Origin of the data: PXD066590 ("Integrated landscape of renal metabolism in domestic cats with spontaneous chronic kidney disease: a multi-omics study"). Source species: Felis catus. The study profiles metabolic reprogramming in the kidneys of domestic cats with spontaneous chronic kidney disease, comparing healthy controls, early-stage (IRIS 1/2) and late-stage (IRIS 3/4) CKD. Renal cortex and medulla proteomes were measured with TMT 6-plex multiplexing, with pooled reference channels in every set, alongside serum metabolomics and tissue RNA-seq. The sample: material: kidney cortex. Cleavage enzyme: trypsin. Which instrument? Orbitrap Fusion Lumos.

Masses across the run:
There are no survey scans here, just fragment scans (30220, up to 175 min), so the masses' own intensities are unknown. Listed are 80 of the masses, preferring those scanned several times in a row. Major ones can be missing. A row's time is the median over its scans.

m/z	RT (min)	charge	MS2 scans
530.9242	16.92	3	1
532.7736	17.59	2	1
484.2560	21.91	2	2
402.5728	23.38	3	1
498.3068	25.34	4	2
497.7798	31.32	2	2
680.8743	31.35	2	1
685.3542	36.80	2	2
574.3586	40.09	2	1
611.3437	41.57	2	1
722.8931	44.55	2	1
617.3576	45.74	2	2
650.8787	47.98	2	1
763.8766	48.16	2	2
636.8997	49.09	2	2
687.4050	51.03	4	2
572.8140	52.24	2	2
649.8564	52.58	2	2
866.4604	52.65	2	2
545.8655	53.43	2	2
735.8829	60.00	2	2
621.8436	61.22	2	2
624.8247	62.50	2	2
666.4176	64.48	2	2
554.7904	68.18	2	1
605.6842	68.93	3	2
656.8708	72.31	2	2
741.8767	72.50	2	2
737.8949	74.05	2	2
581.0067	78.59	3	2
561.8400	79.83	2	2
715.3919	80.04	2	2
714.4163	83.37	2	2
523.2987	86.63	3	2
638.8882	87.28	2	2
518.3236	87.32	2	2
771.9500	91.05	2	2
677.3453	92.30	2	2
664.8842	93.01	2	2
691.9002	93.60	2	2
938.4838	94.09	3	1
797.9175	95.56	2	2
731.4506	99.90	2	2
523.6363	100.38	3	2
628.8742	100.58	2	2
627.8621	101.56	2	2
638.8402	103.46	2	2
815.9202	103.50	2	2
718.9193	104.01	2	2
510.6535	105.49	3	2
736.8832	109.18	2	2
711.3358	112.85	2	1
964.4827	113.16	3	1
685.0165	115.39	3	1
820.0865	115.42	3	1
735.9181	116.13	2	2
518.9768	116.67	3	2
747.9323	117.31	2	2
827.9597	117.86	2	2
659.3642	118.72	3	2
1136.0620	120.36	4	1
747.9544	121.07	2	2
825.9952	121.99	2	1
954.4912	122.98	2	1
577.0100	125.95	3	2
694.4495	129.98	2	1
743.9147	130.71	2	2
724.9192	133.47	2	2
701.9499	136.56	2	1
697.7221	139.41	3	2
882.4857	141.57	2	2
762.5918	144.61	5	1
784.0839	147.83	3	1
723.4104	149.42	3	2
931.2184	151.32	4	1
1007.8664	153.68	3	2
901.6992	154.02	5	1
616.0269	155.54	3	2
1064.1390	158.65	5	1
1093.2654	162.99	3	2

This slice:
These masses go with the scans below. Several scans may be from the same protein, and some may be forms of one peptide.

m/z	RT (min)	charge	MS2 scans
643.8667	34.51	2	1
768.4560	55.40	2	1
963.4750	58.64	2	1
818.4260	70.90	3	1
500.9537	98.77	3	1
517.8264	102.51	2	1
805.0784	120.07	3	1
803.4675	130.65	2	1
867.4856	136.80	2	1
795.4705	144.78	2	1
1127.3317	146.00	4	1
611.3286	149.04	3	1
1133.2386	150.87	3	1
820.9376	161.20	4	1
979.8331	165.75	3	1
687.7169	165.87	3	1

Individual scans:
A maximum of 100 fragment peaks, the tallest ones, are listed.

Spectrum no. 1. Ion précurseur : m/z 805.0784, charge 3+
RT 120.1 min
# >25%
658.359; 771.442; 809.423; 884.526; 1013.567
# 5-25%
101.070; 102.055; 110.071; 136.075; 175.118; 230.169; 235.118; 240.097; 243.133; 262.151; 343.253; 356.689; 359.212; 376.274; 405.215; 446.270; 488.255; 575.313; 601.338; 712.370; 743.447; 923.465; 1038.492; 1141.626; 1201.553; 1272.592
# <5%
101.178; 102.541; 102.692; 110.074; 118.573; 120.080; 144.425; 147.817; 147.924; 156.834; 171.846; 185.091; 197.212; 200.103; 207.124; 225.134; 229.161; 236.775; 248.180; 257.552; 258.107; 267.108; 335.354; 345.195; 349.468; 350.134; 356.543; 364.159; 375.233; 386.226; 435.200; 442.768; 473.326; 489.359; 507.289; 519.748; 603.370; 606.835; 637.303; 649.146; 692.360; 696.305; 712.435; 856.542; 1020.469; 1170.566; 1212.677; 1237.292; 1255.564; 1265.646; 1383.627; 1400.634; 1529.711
Matched peaks:
- 175.118: y_1
- 262.151: y_2
- 375.233: y_3
- 446.270: y_4
- 575.313: y_5
- 712.370: y_6
- 356.689: y_6²⁺
- 809.423: y_7
- 405.215: y_7²⁺
- 923.465: y_8
- 1038.492: y_9
- 519.748: y_9²⁺
- 1201.553: y_10
- 1272.592: y_11
- 359.212: b_1
- 488.255: b_2
- 601.338: b_3
- 658.359: b_4
- 771.442: b_5
- 884.526: b_6
- 1013.567: b_7
- 1141.626: b_8
- 1255.564: y_11-NH3
- 1383.627: y_12-NH3
- 743.447: a_5
- 200.103: internal QA
- 207.124: internal PH-CO
- 235.118: internal PH
- 240.097: internal EQ-H2O
- 243.133: internal EL
- 258.107: internal EQ
- 267.108: internal HE
- 350.134: internal AYD
- 364.159: internal PHE
- 435.200: internal PHEA
- 101.070: immonium Q
- 102.055: immonium E
- 110.071: immonium H
- 136.075: immonium Y
- 230.169: intact tag
Best candidate: (tmt)-EELGLIEQAYDNPHEALSR (prob. 0.99)
Source protein: MPN domain-containing protein (PRPF8, A0ABI8AJX8)

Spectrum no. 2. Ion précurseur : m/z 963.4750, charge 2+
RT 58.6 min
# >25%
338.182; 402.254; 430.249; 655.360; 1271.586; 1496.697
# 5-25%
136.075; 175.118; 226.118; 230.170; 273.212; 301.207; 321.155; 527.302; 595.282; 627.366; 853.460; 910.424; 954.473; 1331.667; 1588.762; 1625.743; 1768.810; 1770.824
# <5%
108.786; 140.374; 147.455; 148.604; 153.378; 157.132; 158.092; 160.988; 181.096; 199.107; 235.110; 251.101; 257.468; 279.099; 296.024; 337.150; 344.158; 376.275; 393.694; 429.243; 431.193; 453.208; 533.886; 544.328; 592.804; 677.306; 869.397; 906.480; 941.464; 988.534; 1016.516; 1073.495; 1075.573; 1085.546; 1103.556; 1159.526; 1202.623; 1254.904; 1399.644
Matched peaks:
- 175.118: y_1
- 338.182: y_2
- 453.208: y_3
- 595.282: y_5
- 910.424: y_8
- 1073.495: y_9
- 1271.586: y_11
- 1399.644: y_12
- 1496.697: y_13
- 1625.743: y_14
- 301.207: b_1
- 430.249: b_2
- 527.302: b_3
- 655.360: b_4
- 853.460: b_6
- 1016.516: b_7
- 1103.556: b_8
- 1202.623: b_9
- 1331.667: b_10
- 1588.762: b_13
- 158.092: y_1-NH3
- 321.155: y_2-NH3
- 1085.546: b_8-H2O
- 273.212: a_1
- 402.254: a_2
- 627.366: a_4
- 988.534: a_7
- 954.473: prec-H2O²⁺
- 181.096: internal PT-H2O
- 199.107: internal PT
- 226.118: internal PQ
- 251.101: internal YS
- 279.099: internal DY
- 136.075: immonium Y
- 230.170: intact tag
Best candidate: (tmt)-AEPQPTYSVEAADYR (prob. 0.99)
Source protein: SH3 domain-containing protein (CTTN, A0ABI8AHD7)

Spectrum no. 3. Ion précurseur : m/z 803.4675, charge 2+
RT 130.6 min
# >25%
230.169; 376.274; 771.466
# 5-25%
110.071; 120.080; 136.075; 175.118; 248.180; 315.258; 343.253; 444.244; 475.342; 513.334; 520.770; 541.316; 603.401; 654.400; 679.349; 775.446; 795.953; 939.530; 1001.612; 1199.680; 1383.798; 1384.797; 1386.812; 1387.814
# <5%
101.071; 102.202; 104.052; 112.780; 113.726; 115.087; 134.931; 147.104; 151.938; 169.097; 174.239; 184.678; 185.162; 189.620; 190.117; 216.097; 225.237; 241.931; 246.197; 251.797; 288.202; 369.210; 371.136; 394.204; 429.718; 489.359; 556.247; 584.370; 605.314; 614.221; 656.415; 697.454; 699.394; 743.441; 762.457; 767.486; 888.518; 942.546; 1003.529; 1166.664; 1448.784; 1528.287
Matched peaks:
- 376.274: y_1
- 475.342: y_2
- 603.401: y_3
- 775.446: y_5
- 1001.612: y_7
- 343.253: b_1
- 605.314: b_3
- 1003.529: b_7
- 1199.680: y_9-CH4SO
- 541.316: b_3-CH4SO
- 654.400: b_4-CH4SO
- 767.486: b_5-CH4SO
- 939.530: b_7-CH4SO
- 1166.664: b_9-CH4SO
- 315.258: a_1
- 771.466: prec-CH4SO²⁺
- 101.071: immonium Q
- 104.052: immonium M
- 230.169: intact tag
Best candidate: (tmt)-IM(ox)DLLGDQVK(tmt) (prob. 0.99)
Source protein: Amine oxidase (MAOB, A0ABI7VS46)

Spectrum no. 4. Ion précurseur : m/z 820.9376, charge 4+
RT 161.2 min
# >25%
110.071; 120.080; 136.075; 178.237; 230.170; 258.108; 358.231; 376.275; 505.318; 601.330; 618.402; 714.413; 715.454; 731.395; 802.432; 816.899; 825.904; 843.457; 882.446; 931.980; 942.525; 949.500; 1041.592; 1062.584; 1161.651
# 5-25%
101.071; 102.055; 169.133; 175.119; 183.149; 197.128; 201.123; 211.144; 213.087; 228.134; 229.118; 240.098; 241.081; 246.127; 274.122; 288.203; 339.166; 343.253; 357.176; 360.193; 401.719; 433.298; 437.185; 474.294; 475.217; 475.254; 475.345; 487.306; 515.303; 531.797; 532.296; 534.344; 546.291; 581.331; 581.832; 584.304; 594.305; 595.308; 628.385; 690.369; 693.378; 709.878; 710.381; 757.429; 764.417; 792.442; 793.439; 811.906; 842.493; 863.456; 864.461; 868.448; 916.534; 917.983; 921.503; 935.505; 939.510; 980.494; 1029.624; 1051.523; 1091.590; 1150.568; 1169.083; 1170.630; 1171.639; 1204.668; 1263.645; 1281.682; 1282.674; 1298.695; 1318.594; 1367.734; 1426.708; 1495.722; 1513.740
Matched peaks:
- 376.275: y_1
- 505.318: y_2
- 618.402: y_3
- 715.454: y_4
- 358.231: y_4²⁺
- 515.303: b_3
- 628.385: b_4
- 757.429: b_5
- 1150.568: b_8
- 1263.645: b_9
- 1426.708: b_10
- 1513.740: b_11
- 825.904: b_12²⁺
- 882.446: b_13²⁺
- 931.980: b_14²⁺
- 1169.083: b_18²⁺
- 1495.722: b_11-H2O
- 816.899: b_12-H2O²⁺
- 487.306: a_3
- 360.193: internal PVY
- 475.217: internal PVYD
- 102.055: immonium E
- 110.071: immonium H
- 120.080: immonium F
- 136.075: immonium Y
- 230.170: intact tag
Best candidate: (tmt)-EVGIEFMDLYSHLVPVYDVEPLEK(tmt) with an M+1 precursor (prob. 0.99)
Source protein: MPN domain-containing protein (PRPF8, A0ABI8AJX8)

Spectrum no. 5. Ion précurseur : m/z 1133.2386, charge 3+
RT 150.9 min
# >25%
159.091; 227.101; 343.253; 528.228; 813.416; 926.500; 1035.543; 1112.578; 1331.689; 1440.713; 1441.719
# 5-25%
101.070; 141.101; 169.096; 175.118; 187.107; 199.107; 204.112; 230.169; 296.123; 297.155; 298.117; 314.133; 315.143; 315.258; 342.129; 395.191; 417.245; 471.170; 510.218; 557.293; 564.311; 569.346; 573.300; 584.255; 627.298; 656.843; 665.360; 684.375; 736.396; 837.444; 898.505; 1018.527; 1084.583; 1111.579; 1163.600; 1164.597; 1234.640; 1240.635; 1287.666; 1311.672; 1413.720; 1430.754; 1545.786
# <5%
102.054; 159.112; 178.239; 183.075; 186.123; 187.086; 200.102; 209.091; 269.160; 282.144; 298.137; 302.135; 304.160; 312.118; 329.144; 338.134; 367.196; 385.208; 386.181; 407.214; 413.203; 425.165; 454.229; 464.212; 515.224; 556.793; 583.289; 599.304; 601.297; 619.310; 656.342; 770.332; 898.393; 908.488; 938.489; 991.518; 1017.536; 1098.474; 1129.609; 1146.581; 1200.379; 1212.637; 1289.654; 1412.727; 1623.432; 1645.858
Matched peaks:
- 175.118: y_1
- 304.160: y_2
- 417.245: y_3
- 564.311: y_4
- 665.360: y_5
- 736.396: y_6
- 837.444: y_7
- 938.489: y_8
- 1035.543: y_9
- 1163.600: y_10
- 1234.640: y_11
- 1331.689: y_12
- 1430.754: y_13
- 1545.786: y_14
- 343.253: b_1
- 569.346: b_3
- 684.375: b_4
- 813.416: b_5
- 926.500: b_6
- 1112.578: b_7
- 1240.635: b_8
- 1311.672: b_9
- 1440.713: b_10
- 1017.536: y_9-H2O
- 1146.581: y_10-NH3
- 573.300: y_10-H2O²⁺
- 1413.720: y_13-NH3
- 908.488: b_6-H2O
- 315.258: a_1
- 898.505: a_6
- 1084.583: a_7
- 1212.637: a_8
- 1412.727: a_10
- 141.101: internal PA-CO
- 159.112: internal SV-CO
- 169.096: internal PA
- 187.107: internal SV
- 199.107: internal PT
- 200.102: internal QA
- 209.091: internal PE-H2O
- 227.101: internal PE
- 296.123: internal PES-H2O
- 297.155: internal PAQ
- 298.137: internal AEP
- 302.135: internal SVD
- 314.133: internal PES
- 315.143: internal WQ
- 329.144: internal QAE
- 342.129: internal PED
- 386.181: internal WQA
- 413.203: internal PESV
- 471.170: internal PEDE
- 515.224: internal WQAE
- 528.228: internal PESVD
- 584.255: internal PEDEI
- 619.310: internal PTTATF
- 627.298: internal PESVDV
- 770.332: internal PEDEIW
- 101.070: immonium Q
- 102.054: immonium E
- 159.091: immonium W
- 230.169: intact tag
- 1164.597: y_10 isotope
- 1441.719: b_10 isotope
Best candidate: (tmt)-IPEDEIWQAEPESVDVPAQPTTATFLER (prob. 0.99)
Source protein: Amine oxidase (MAOB, A0ABI7VS46)

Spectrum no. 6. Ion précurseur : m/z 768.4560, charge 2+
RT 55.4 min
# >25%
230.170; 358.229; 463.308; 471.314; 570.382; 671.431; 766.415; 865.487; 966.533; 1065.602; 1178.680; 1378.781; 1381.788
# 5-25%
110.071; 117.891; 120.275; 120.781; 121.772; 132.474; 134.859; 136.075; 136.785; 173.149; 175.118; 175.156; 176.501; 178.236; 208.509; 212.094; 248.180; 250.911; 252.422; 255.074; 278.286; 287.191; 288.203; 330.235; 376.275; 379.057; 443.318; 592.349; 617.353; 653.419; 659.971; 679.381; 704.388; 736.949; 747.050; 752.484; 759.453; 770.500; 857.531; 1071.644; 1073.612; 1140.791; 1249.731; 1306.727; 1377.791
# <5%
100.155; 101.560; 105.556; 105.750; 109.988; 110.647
Matched peaks: no ion series assigned
Best candidate: not identified

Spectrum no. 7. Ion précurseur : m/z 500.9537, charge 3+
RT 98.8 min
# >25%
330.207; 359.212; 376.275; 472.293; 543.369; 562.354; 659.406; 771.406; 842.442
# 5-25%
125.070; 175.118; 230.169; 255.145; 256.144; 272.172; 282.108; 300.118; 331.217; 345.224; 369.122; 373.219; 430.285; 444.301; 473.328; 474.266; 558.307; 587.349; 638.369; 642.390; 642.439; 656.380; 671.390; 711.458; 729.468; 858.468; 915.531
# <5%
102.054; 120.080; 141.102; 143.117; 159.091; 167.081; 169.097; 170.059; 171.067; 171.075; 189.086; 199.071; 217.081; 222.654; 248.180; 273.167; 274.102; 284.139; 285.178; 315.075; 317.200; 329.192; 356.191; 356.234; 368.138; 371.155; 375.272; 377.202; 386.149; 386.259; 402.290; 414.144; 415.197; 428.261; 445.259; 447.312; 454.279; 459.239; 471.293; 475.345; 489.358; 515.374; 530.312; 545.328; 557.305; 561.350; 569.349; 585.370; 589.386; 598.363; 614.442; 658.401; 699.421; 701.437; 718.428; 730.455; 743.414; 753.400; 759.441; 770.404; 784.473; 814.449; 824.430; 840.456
Matched peaks:
- 376.275: y_1
- 562.354: y_2
- 659.406: y_3
- 330.207: y_3²⁺
- 359.212: b_1
- 472.293: b_2
- 569.349: b_3
- 656.380: b_4
- 771.406: b_5
- 842.442: b_6
- 545.328: y_2-NH3
- 273.167: y_2-NH3²⁺
- 638.369: b_4-H2O
- 753.400: b_5-H2O
- 824.430: b_6-H2O
- 331.217: a_1
- 444.301: a_2
- 743.414: a_5
- 814.449: a_6
- 141.102: internal AP-CO
- 169.097: internal AP
- 256.144: internal PW-CO
- 274.102: internal SDA
- 282.108: internal PSD-H2O
- 284.139: internal PW
- 300.118: internal PSD
- 371.155: internal PSDA
- 102.054: immonium E
- 159.091: immonium W
- 230.169: intact tag
Best candidate: (tmt)-EIPSDAPWK(tmt) (prob. 0.99)
Source protein: Amine oxidase (MAOB, A0ABI7VS46)
Apparently also in the isolation window: (tmt)-TVLVSEGIVTPR (3+), giving y_1 175.118, y_2 272.172, y_3 373.219, b_2 430.285, b_3 543.369, y_5 585.370, y_6 642.390, b_4 642.439, b_5 729.468, y_8 858.468, b_7 915.531

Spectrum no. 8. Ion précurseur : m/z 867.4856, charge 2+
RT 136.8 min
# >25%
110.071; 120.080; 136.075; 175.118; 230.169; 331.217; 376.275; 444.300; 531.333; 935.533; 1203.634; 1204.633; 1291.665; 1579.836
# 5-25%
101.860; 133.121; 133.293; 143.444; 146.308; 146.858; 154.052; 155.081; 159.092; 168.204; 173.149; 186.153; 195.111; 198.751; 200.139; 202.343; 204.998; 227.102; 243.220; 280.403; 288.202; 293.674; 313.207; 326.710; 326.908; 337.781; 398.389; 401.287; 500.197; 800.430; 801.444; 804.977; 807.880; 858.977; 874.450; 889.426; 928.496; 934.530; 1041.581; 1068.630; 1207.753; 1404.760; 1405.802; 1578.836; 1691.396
Matched peaks:
- 175.118: y_1
- 288.202: y_2
- 401.287: y_3
- 934.530: y_7
- 1203.634: y_10
- 331.217: b_1
- 444.300: b_2
- 531.333: b_3
- 800.430: b_6
- 928.496: b_7
- 1041.581: b_8
- 1204.633: b_9
- 858.977: prec-NH3²⁺
- 136.075: immonium Y
- 230.169: intact tag
Best candidate: (tmt)-TLSPGDQLYEIIR (prob. 0.99)
Source protein: Peptidoglycan-recognition protein (PGLYRP1, A0ABI8A6V3)

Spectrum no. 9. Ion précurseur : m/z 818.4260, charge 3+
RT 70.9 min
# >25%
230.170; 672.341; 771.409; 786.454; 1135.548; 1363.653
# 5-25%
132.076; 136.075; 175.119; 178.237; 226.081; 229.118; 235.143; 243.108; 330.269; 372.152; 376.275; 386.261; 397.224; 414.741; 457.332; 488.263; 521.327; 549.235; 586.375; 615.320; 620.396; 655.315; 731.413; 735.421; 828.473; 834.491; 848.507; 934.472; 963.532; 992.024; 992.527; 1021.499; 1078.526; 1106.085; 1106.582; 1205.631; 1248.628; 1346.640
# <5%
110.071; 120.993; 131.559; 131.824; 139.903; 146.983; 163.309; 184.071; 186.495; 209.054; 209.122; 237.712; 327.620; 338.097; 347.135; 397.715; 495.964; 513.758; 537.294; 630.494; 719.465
Matched peaks:
- 175.119: y_1
- 615.320: y_5
- 672.341: y_6
- 771.409: y_7
- 934.472: y_8
- 1021.499: y_9
- 1078.526: y_10
- 1135.548: y_11
- 1248.628: y_12
- 1363.653: y_13
- 992.024: y_16²⁺
- 1106.085: y_18²⁺
- 243.108: b_2
- 372.152: b_3
- 828.473: b_5
- 414.741: b_5²⁺
- 1205.631: b_8
- 655.315: y_6-NH3
- 1346.640: y_13-NH3
- 226.081: b_2-NH3
- 537.294: b_7-NH3²⁺
- 229.118: internal EV
- 457.332: internal VK(tmt)
- 521.327: internal K(tmt)Y
- 586.375: internal EVK(tmt)
- 620.396: internal VK(tmt)Y
- 719.465: internal VK(tmt)YV
- 735.421: internal K(tmt)YVD
- 136.075: immonium Y
- 230.170: intact tag
- 1106.582: y_18²⁺ isotope
Best candidate: NQEVK(tmt)YVDLGGSYVGPTQNR (prob. 0.99)
Source protein: Amine oxidase (MAOB, A0ABI7VS46)

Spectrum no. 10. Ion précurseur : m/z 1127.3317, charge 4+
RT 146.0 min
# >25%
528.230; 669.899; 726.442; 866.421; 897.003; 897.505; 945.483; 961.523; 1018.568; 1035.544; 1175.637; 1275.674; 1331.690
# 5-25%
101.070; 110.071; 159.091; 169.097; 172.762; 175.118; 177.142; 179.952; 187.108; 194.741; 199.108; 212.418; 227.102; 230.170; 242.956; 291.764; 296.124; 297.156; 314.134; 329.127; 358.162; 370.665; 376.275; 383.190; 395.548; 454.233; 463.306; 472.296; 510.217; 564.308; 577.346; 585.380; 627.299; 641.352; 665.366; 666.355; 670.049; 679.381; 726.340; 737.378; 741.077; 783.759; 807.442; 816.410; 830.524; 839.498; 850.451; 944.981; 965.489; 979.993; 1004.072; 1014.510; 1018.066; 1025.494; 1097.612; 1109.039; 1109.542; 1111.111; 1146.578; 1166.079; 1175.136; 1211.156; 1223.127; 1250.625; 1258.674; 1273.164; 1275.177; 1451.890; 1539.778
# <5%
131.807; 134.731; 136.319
Compared with scan 5, this peptide measures about 1108.60 Da heavier. The peaks in common include scan 5's y_1, y_4, y_5, y_9 and y_12.
Matched peaks:
- 175.118: y_1
- 564.308: y_4
- 665.366: y_5
- 1035.544: y_9
- 1331.690: y_12
- 666.355: y_12²⁺
- 472.296: b_2
- 585.380: b_3
- 669.899: b_8²⁺
- 1451.890: b_9
- 726.442: b_9²⁺
- 839.498: b_11²⁺
- 897.003: b_12²⁺
- 961.523: b_13²⁺
- 641.352: b_13³⁺
- 1018.066: b_14²⁺
- 1111.111: b_15²⁺
- 741.077: b_15³⁺
- 1175.136: b_16²⁺
- 783.759: b_16³⁺
- 807.442: b_17³⁺
- 1275.177: b_18²⁺
- 850.451: b_18³⁺
- 1146.578: y_10-NH3
- 169.097: internal PA
- 187.108: internal SV
- 199.108: internal PT
- 227.102: internal PE
- 296.124: internal PES-H2O
- 297.156: internal PAQ
- 314.134: internal PES
- 358.162: internal DEI
- 383.190: internal DVPA
- 528.230: internal PESVD
- 627.299: internal PESVDV
- 101.070: immonium Q
- 110.071: immonium H
- 159.091: immonium W
- 230.170: intact tag
- 897.505: b_12²⁺ isotope
- 1018.568: b_14²⁺ isotope
- 1175.637: b_16²⁺ isotope
- 1275.674: b_18²⁺ isotope
Best candidate: (tmt)-EILHAMGK(tmt)IPEDEIWQAEPESVDVPAQPTTATFLER (prob. 0.90)
Source protein: Amine oxidase (MAOB, A0ABI7VS46)

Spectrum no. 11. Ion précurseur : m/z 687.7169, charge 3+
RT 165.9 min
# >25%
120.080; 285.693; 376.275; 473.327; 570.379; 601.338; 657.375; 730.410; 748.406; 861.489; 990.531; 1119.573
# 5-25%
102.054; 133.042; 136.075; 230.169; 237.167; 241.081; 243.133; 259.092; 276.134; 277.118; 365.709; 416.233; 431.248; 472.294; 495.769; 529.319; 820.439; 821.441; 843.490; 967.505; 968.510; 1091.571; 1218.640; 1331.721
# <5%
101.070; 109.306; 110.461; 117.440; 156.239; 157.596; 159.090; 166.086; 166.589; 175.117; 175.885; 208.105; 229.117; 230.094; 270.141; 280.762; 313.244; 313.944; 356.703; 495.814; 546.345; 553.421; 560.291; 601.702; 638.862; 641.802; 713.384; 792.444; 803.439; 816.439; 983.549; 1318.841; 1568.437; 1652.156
Matched peaks:
- 376.275: y_1
- 473.327: y_2
- 237.167: y_2²⁺
- 570.379: y_3
- 285.693: y_3²⁺
- 730.410: y_4
- 365.709: y_4²⁺
- 843.490: y_5
- 657.375: y_9²⁺
- 472.294: b_2
- 601.338: b_3
- 748.406: b_4
- 861.489: b_5
- 990.531: b_6
- 1119.573: b_7
- 1218.640: b_8
- 1331.721: b_9
- 713.384: y_4-NH3
- 1091.571: a_7
- 229.117: internal EV
- 241.081: internal EE-H2O
- 243.133: internal LE
- 259.092: internal EE
- 277.118: internal EF
- 102.054: immonium E
- 120.080: immonium F
- 133.042: immonium C(cam)
- 230.169: intact tag
Best candidate: (tmt)-IEEFLEEVLC(cam)PPK(tmt) (prob. 0.99)
Source protein: Chloride intracellular channel protein (CLIC4, A0ABI8AD37)

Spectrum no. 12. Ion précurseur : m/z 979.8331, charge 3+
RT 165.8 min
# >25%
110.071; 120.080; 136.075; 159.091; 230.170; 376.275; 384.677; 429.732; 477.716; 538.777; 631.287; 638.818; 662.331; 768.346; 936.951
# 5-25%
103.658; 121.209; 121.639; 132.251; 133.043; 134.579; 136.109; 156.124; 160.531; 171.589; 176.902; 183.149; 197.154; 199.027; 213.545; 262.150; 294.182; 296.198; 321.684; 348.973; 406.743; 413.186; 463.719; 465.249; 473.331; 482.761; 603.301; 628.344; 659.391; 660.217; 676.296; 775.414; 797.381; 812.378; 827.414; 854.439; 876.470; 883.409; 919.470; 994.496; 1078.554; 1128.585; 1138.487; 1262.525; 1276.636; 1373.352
Matched peaks:
- 262.150: y_2
- 827.414: y_6
- 1128.585: y_9
- 662.331: b_4
- 775.414: b_5
- 876.470: b_6
- 1276.636: b_10
- 110.071: immonium H
- 136.075: immonium Y
- 159.091: immonium W
- 230.170: intact tag
Best candidate: (tmt)-DGPYITAEEAVAVYTTTVHWLESR (prob. 0.90)
Source protein: MPN domain-containing protein (PRPF8, A0ABI8AJX8)

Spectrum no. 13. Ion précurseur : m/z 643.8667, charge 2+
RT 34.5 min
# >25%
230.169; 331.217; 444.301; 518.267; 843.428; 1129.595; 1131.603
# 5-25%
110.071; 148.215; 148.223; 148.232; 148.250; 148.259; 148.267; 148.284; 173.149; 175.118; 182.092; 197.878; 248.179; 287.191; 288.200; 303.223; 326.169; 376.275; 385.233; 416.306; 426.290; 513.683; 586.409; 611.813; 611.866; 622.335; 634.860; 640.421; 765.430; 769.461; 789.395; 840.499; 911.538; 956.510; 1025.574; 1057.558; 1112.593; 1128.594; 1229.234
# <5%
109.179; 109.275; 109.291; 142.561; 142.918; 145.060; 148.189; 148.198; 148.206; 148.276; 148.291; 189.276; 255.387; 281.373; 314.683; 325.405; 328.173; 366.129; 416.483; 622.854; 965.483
Matched peaks:
- 175.118: y_1
- 518.267: y_5
- 843.428: y_8
- 956.510: y_9
- 331.217: b_1
- 444.301: b_2
- 640.421: b_4
- 769.461: b_5
- 840.499: b_6
- 911.538: b_7
- 1025.574: b_8
- 426.290: b_2-H2O
- 303.223: a_1
- 416.306: a_2
- 634.860: prec-H2O²⁺
- 326.169: internal PVE
- 230.169: intact tag
Best candidate: (tmt)-TIPVEAANSR (prob. 0.99)
Source protein: SH3 domain-containing protein (CTTN, A0ABI8AHD7)

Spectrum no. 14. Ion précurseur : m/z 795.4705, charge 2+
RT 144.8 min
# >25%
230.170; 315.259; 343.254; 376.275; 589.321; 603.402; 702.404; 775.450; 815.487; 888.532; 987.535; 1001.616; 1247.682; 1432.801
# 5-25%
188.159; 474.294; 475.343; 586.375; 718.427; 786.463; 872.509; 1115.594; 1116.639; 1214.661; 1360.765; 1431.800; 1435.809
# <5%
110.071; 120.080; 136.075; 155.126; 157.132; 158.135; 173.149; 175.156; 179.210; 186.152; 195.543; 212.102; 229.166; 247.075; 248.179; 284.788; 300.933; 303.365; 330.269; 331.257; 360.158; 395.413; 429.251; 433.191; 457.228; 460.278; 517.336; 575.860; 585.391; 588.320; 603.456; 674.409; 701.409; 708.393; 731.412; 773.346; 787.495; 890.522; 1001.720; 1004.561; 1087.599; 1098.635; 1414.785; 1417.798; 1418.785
Compared with scan 3, the neutral mass is about 15.99 Da lighter. Recurring here: scan 3's b_1, y_1, y_2, y_3, y_5 and y_7. Moved by the same mass: that scan's b_3 to 589.321, b_7 to 987.535.
Matched peaks:
- 376.275: y_1
- 475.343: y_2
- 603.402: y_3
- 718.427: y_4
- 775.450: y_5
- 888.532: y_6
- 1001.616: y_7
- 1116.639: y_8
- 1247.682: y_9
- 343.254: b_1
- 474.294: b_2
- 589.321: b_3
- 702.404: b_4
- 815.487: b_5
- 872.509: b_6
- 987.535: b_7
- 1115.594: b_8
- 1214.661: b_9
- 585.391: y_3-H2O
- 586.375: y_3-NH3
- 1098.635: y_8-H2O
- 315.259: a_1
- 674.409: a_4
- 787.495: a_5
- 1087.599: a_8
- 786.463: prec-H2O²⁺
- 247.075: internal MD
- 360.158: internal MDL
- 230.170: intact tag
Best candidate: (tmt)-IMDLLGDQVK(tmt) (prob. 0.99)
Source protein: Amine oxidase (MAOB, A0ABI7VS46)

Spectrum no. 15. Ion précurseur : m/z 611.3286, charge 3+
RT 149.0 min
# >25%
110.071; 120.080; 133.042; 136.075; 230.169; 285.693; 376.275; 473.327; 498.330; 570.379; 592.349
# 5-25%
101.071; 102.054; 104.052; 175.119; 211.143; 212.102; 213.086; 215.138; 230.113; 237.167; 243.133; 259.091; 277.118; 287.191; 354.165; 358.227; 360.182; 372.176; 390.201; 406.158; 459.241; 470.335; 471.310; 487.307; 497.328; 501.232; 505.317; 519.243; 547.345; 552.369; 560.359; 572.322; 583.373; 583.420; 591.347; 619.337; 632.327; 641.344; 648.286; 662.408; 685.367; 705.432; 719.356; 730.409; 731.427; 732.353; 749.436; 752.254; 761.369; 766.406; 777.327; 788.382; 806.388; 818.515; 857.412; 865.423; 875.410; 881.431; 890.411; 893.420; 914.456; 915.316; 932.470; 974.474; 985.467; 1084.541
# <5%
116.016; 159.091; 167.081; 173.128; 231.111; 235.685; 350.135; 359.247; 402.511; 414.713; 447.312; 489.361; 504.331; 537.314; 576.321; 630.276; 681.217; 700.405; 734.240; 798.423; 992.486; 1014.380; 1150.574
Relative to scan 11, the neutral mass is about 229.16 Da lighter. Recurring here: scan 11's y_1, y_2, y_2²⁺, y_3, y_3²⁺ and y_4. Shifted by that mass: scan 11's b_2 to 243.133, b_3 to 372.176, b_4 to 519.243, b_5 to 632.327, b_6 to 761.369.
Matched peaks:
- 376.275: y_1
- 473.327: y_2
- 237.167: y_2²⁺
- 570.379: y_3
- 285.693: y_3²⁺
- 730.409: y_4
- 243.133: b_2
- 372.176: b_3
- 519.243: b_4
- 632.327: b_5
- 761.369: b_6
- 890.411: b_7
- 359.247: y_1-NH3
- 552.369: y_3-H2O
- 354.165: b_3-H2O
- 501.232: b_4-H2O
- 215.138: a_2
- 390.201: internal EFL
- 406.158: internal EEF
- 102.054: immonium E
- 120.080: immonium F
- 133.042: immonium C(cam)
- 230.169: intact tag
Best candidate: IEEFLEEVLC(cam)PPK(tmt) (prob. 0.99)
Source protein: Chloride intracellular channel protein (CLIC4, A0ABI8AD37)

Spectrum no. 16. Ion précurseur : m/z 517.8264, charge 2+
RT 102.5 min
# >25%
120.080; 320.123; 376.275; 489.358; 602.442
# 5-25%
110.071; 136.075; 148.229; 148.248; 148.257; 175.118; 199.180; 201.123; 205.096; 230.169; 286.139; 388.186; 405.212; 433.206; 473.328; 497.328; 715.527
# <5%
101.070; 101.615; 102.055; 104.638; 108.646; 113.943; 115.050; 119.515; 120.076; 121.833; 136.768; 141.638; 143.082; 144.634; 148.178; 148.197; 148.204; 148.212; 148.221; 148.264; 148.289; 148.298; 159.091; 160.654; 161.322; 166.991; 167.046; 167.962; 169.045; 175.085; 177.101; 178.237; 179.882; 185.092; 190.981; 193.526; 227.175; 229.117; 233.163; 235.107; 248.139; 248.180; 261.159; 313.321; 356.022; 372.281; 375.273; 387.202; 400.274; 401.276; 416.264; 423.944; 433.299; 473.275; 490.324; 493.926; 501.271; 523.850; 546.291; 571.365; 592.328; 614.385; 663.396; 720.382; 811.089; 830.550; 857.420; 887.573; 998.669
Matched peaks:
- 376.275: y_1
- 489.358: y_2
- 602.442: y_3
- 715.527: y_4
- 830.550: y_5
- 887.573: y_6
- 205.096: b_2
- 320.123: b_3
- 433.206: b_4
- 546.291: b_5
- 177.101: a_2
- 405.212: a_4
- 199.180: internal LI-CO
- 201.123: internal DL-CO
- 227.175: internal LI
- 229.117: internal DL
- 286.139: internal GDL
- 120.080: immonium F
- 230.169: intact tag
Best candidate: FGDLILK(tmt) (prob. 0.98)
Source protein: MPN domain-containing protein (PRPF8, A0ABI8AJX8)

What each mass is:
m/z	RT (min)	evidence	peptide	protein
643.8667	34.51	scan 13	(tmt)-TIPVEAANSR	CTTN
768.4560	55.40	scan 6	unlabelled	-
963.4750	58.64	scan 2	(tmt)-AEPQPTYSVEAADYR	CTTN
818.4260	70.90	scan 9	NQEVK(tmt)YVDLGGSYVGPTQNR	MAOB
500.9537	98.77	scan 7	(tmt)-EIPSDAPWK(tmt)	MAOB
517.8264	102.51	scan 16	FGDLILK(tmt)	PRPF8
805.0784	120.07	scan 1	(tmt)-EELGLIEQAYDNPHEALSR	PRPF8
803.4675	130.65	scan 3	(tmt)-IM(ox)DLLGDQVK(tmt)	MAOB
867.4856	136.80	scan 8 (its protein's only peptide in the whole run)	(tmt)-TLSPGDQLYEIIR	PGLYRP1 (rests on one peptide)
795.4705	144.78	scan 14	(tmt)-IMDLLGDQVK(tmt)	MAOB
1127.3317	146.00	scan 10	(tmt)-EILHAMGK(tmt)IPEDEIWQAEPESVDVPAQPTTATFLER	MAOB
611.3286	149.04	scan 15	IEEFLEEVLC(cam)PPK(tmt)	CLIC4
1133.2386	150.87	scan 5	(tmt)-IPEDEIWQAEPESVDVPAQPTTATFLER	MAOB
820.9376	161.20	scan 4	(tmt)-EVGIEFMDLYSHLVPVYDVEPLEK(tmt) with an M+1 precursor	PRPF8
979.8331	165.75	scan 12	(tmt)-DGPYITAEEAVAVYTTTVHWLESR	PRPF8
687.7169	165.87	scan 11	(tmt)-IEEFLEEVLC(cam)PPK(tmt)	CLIC4

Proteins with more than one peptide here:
- Scans 1, 4, 12 and 16: 4 peptides of MPN domain-containing protein (PRPF8, A0ABI8AJX8). These scans cover residues 832-855, 897-915, 928-951 and 1937-1943 of its 2370 residues.
- Scans 2 and 13: 2 peptides of SH3 domain-containing protein (CTTN, A0ABI8AHD7). These scans cover residues 300-309 and 392-406 of its 770 residues.
- Scans 3, 5, 7, 9, 10 and 14: 5 peptides of Amine oxidase (MAOB, A0ABI7VS46). These scans cover residues 50-69, 130-138, 223-232 and 451-486 of its 522 residues.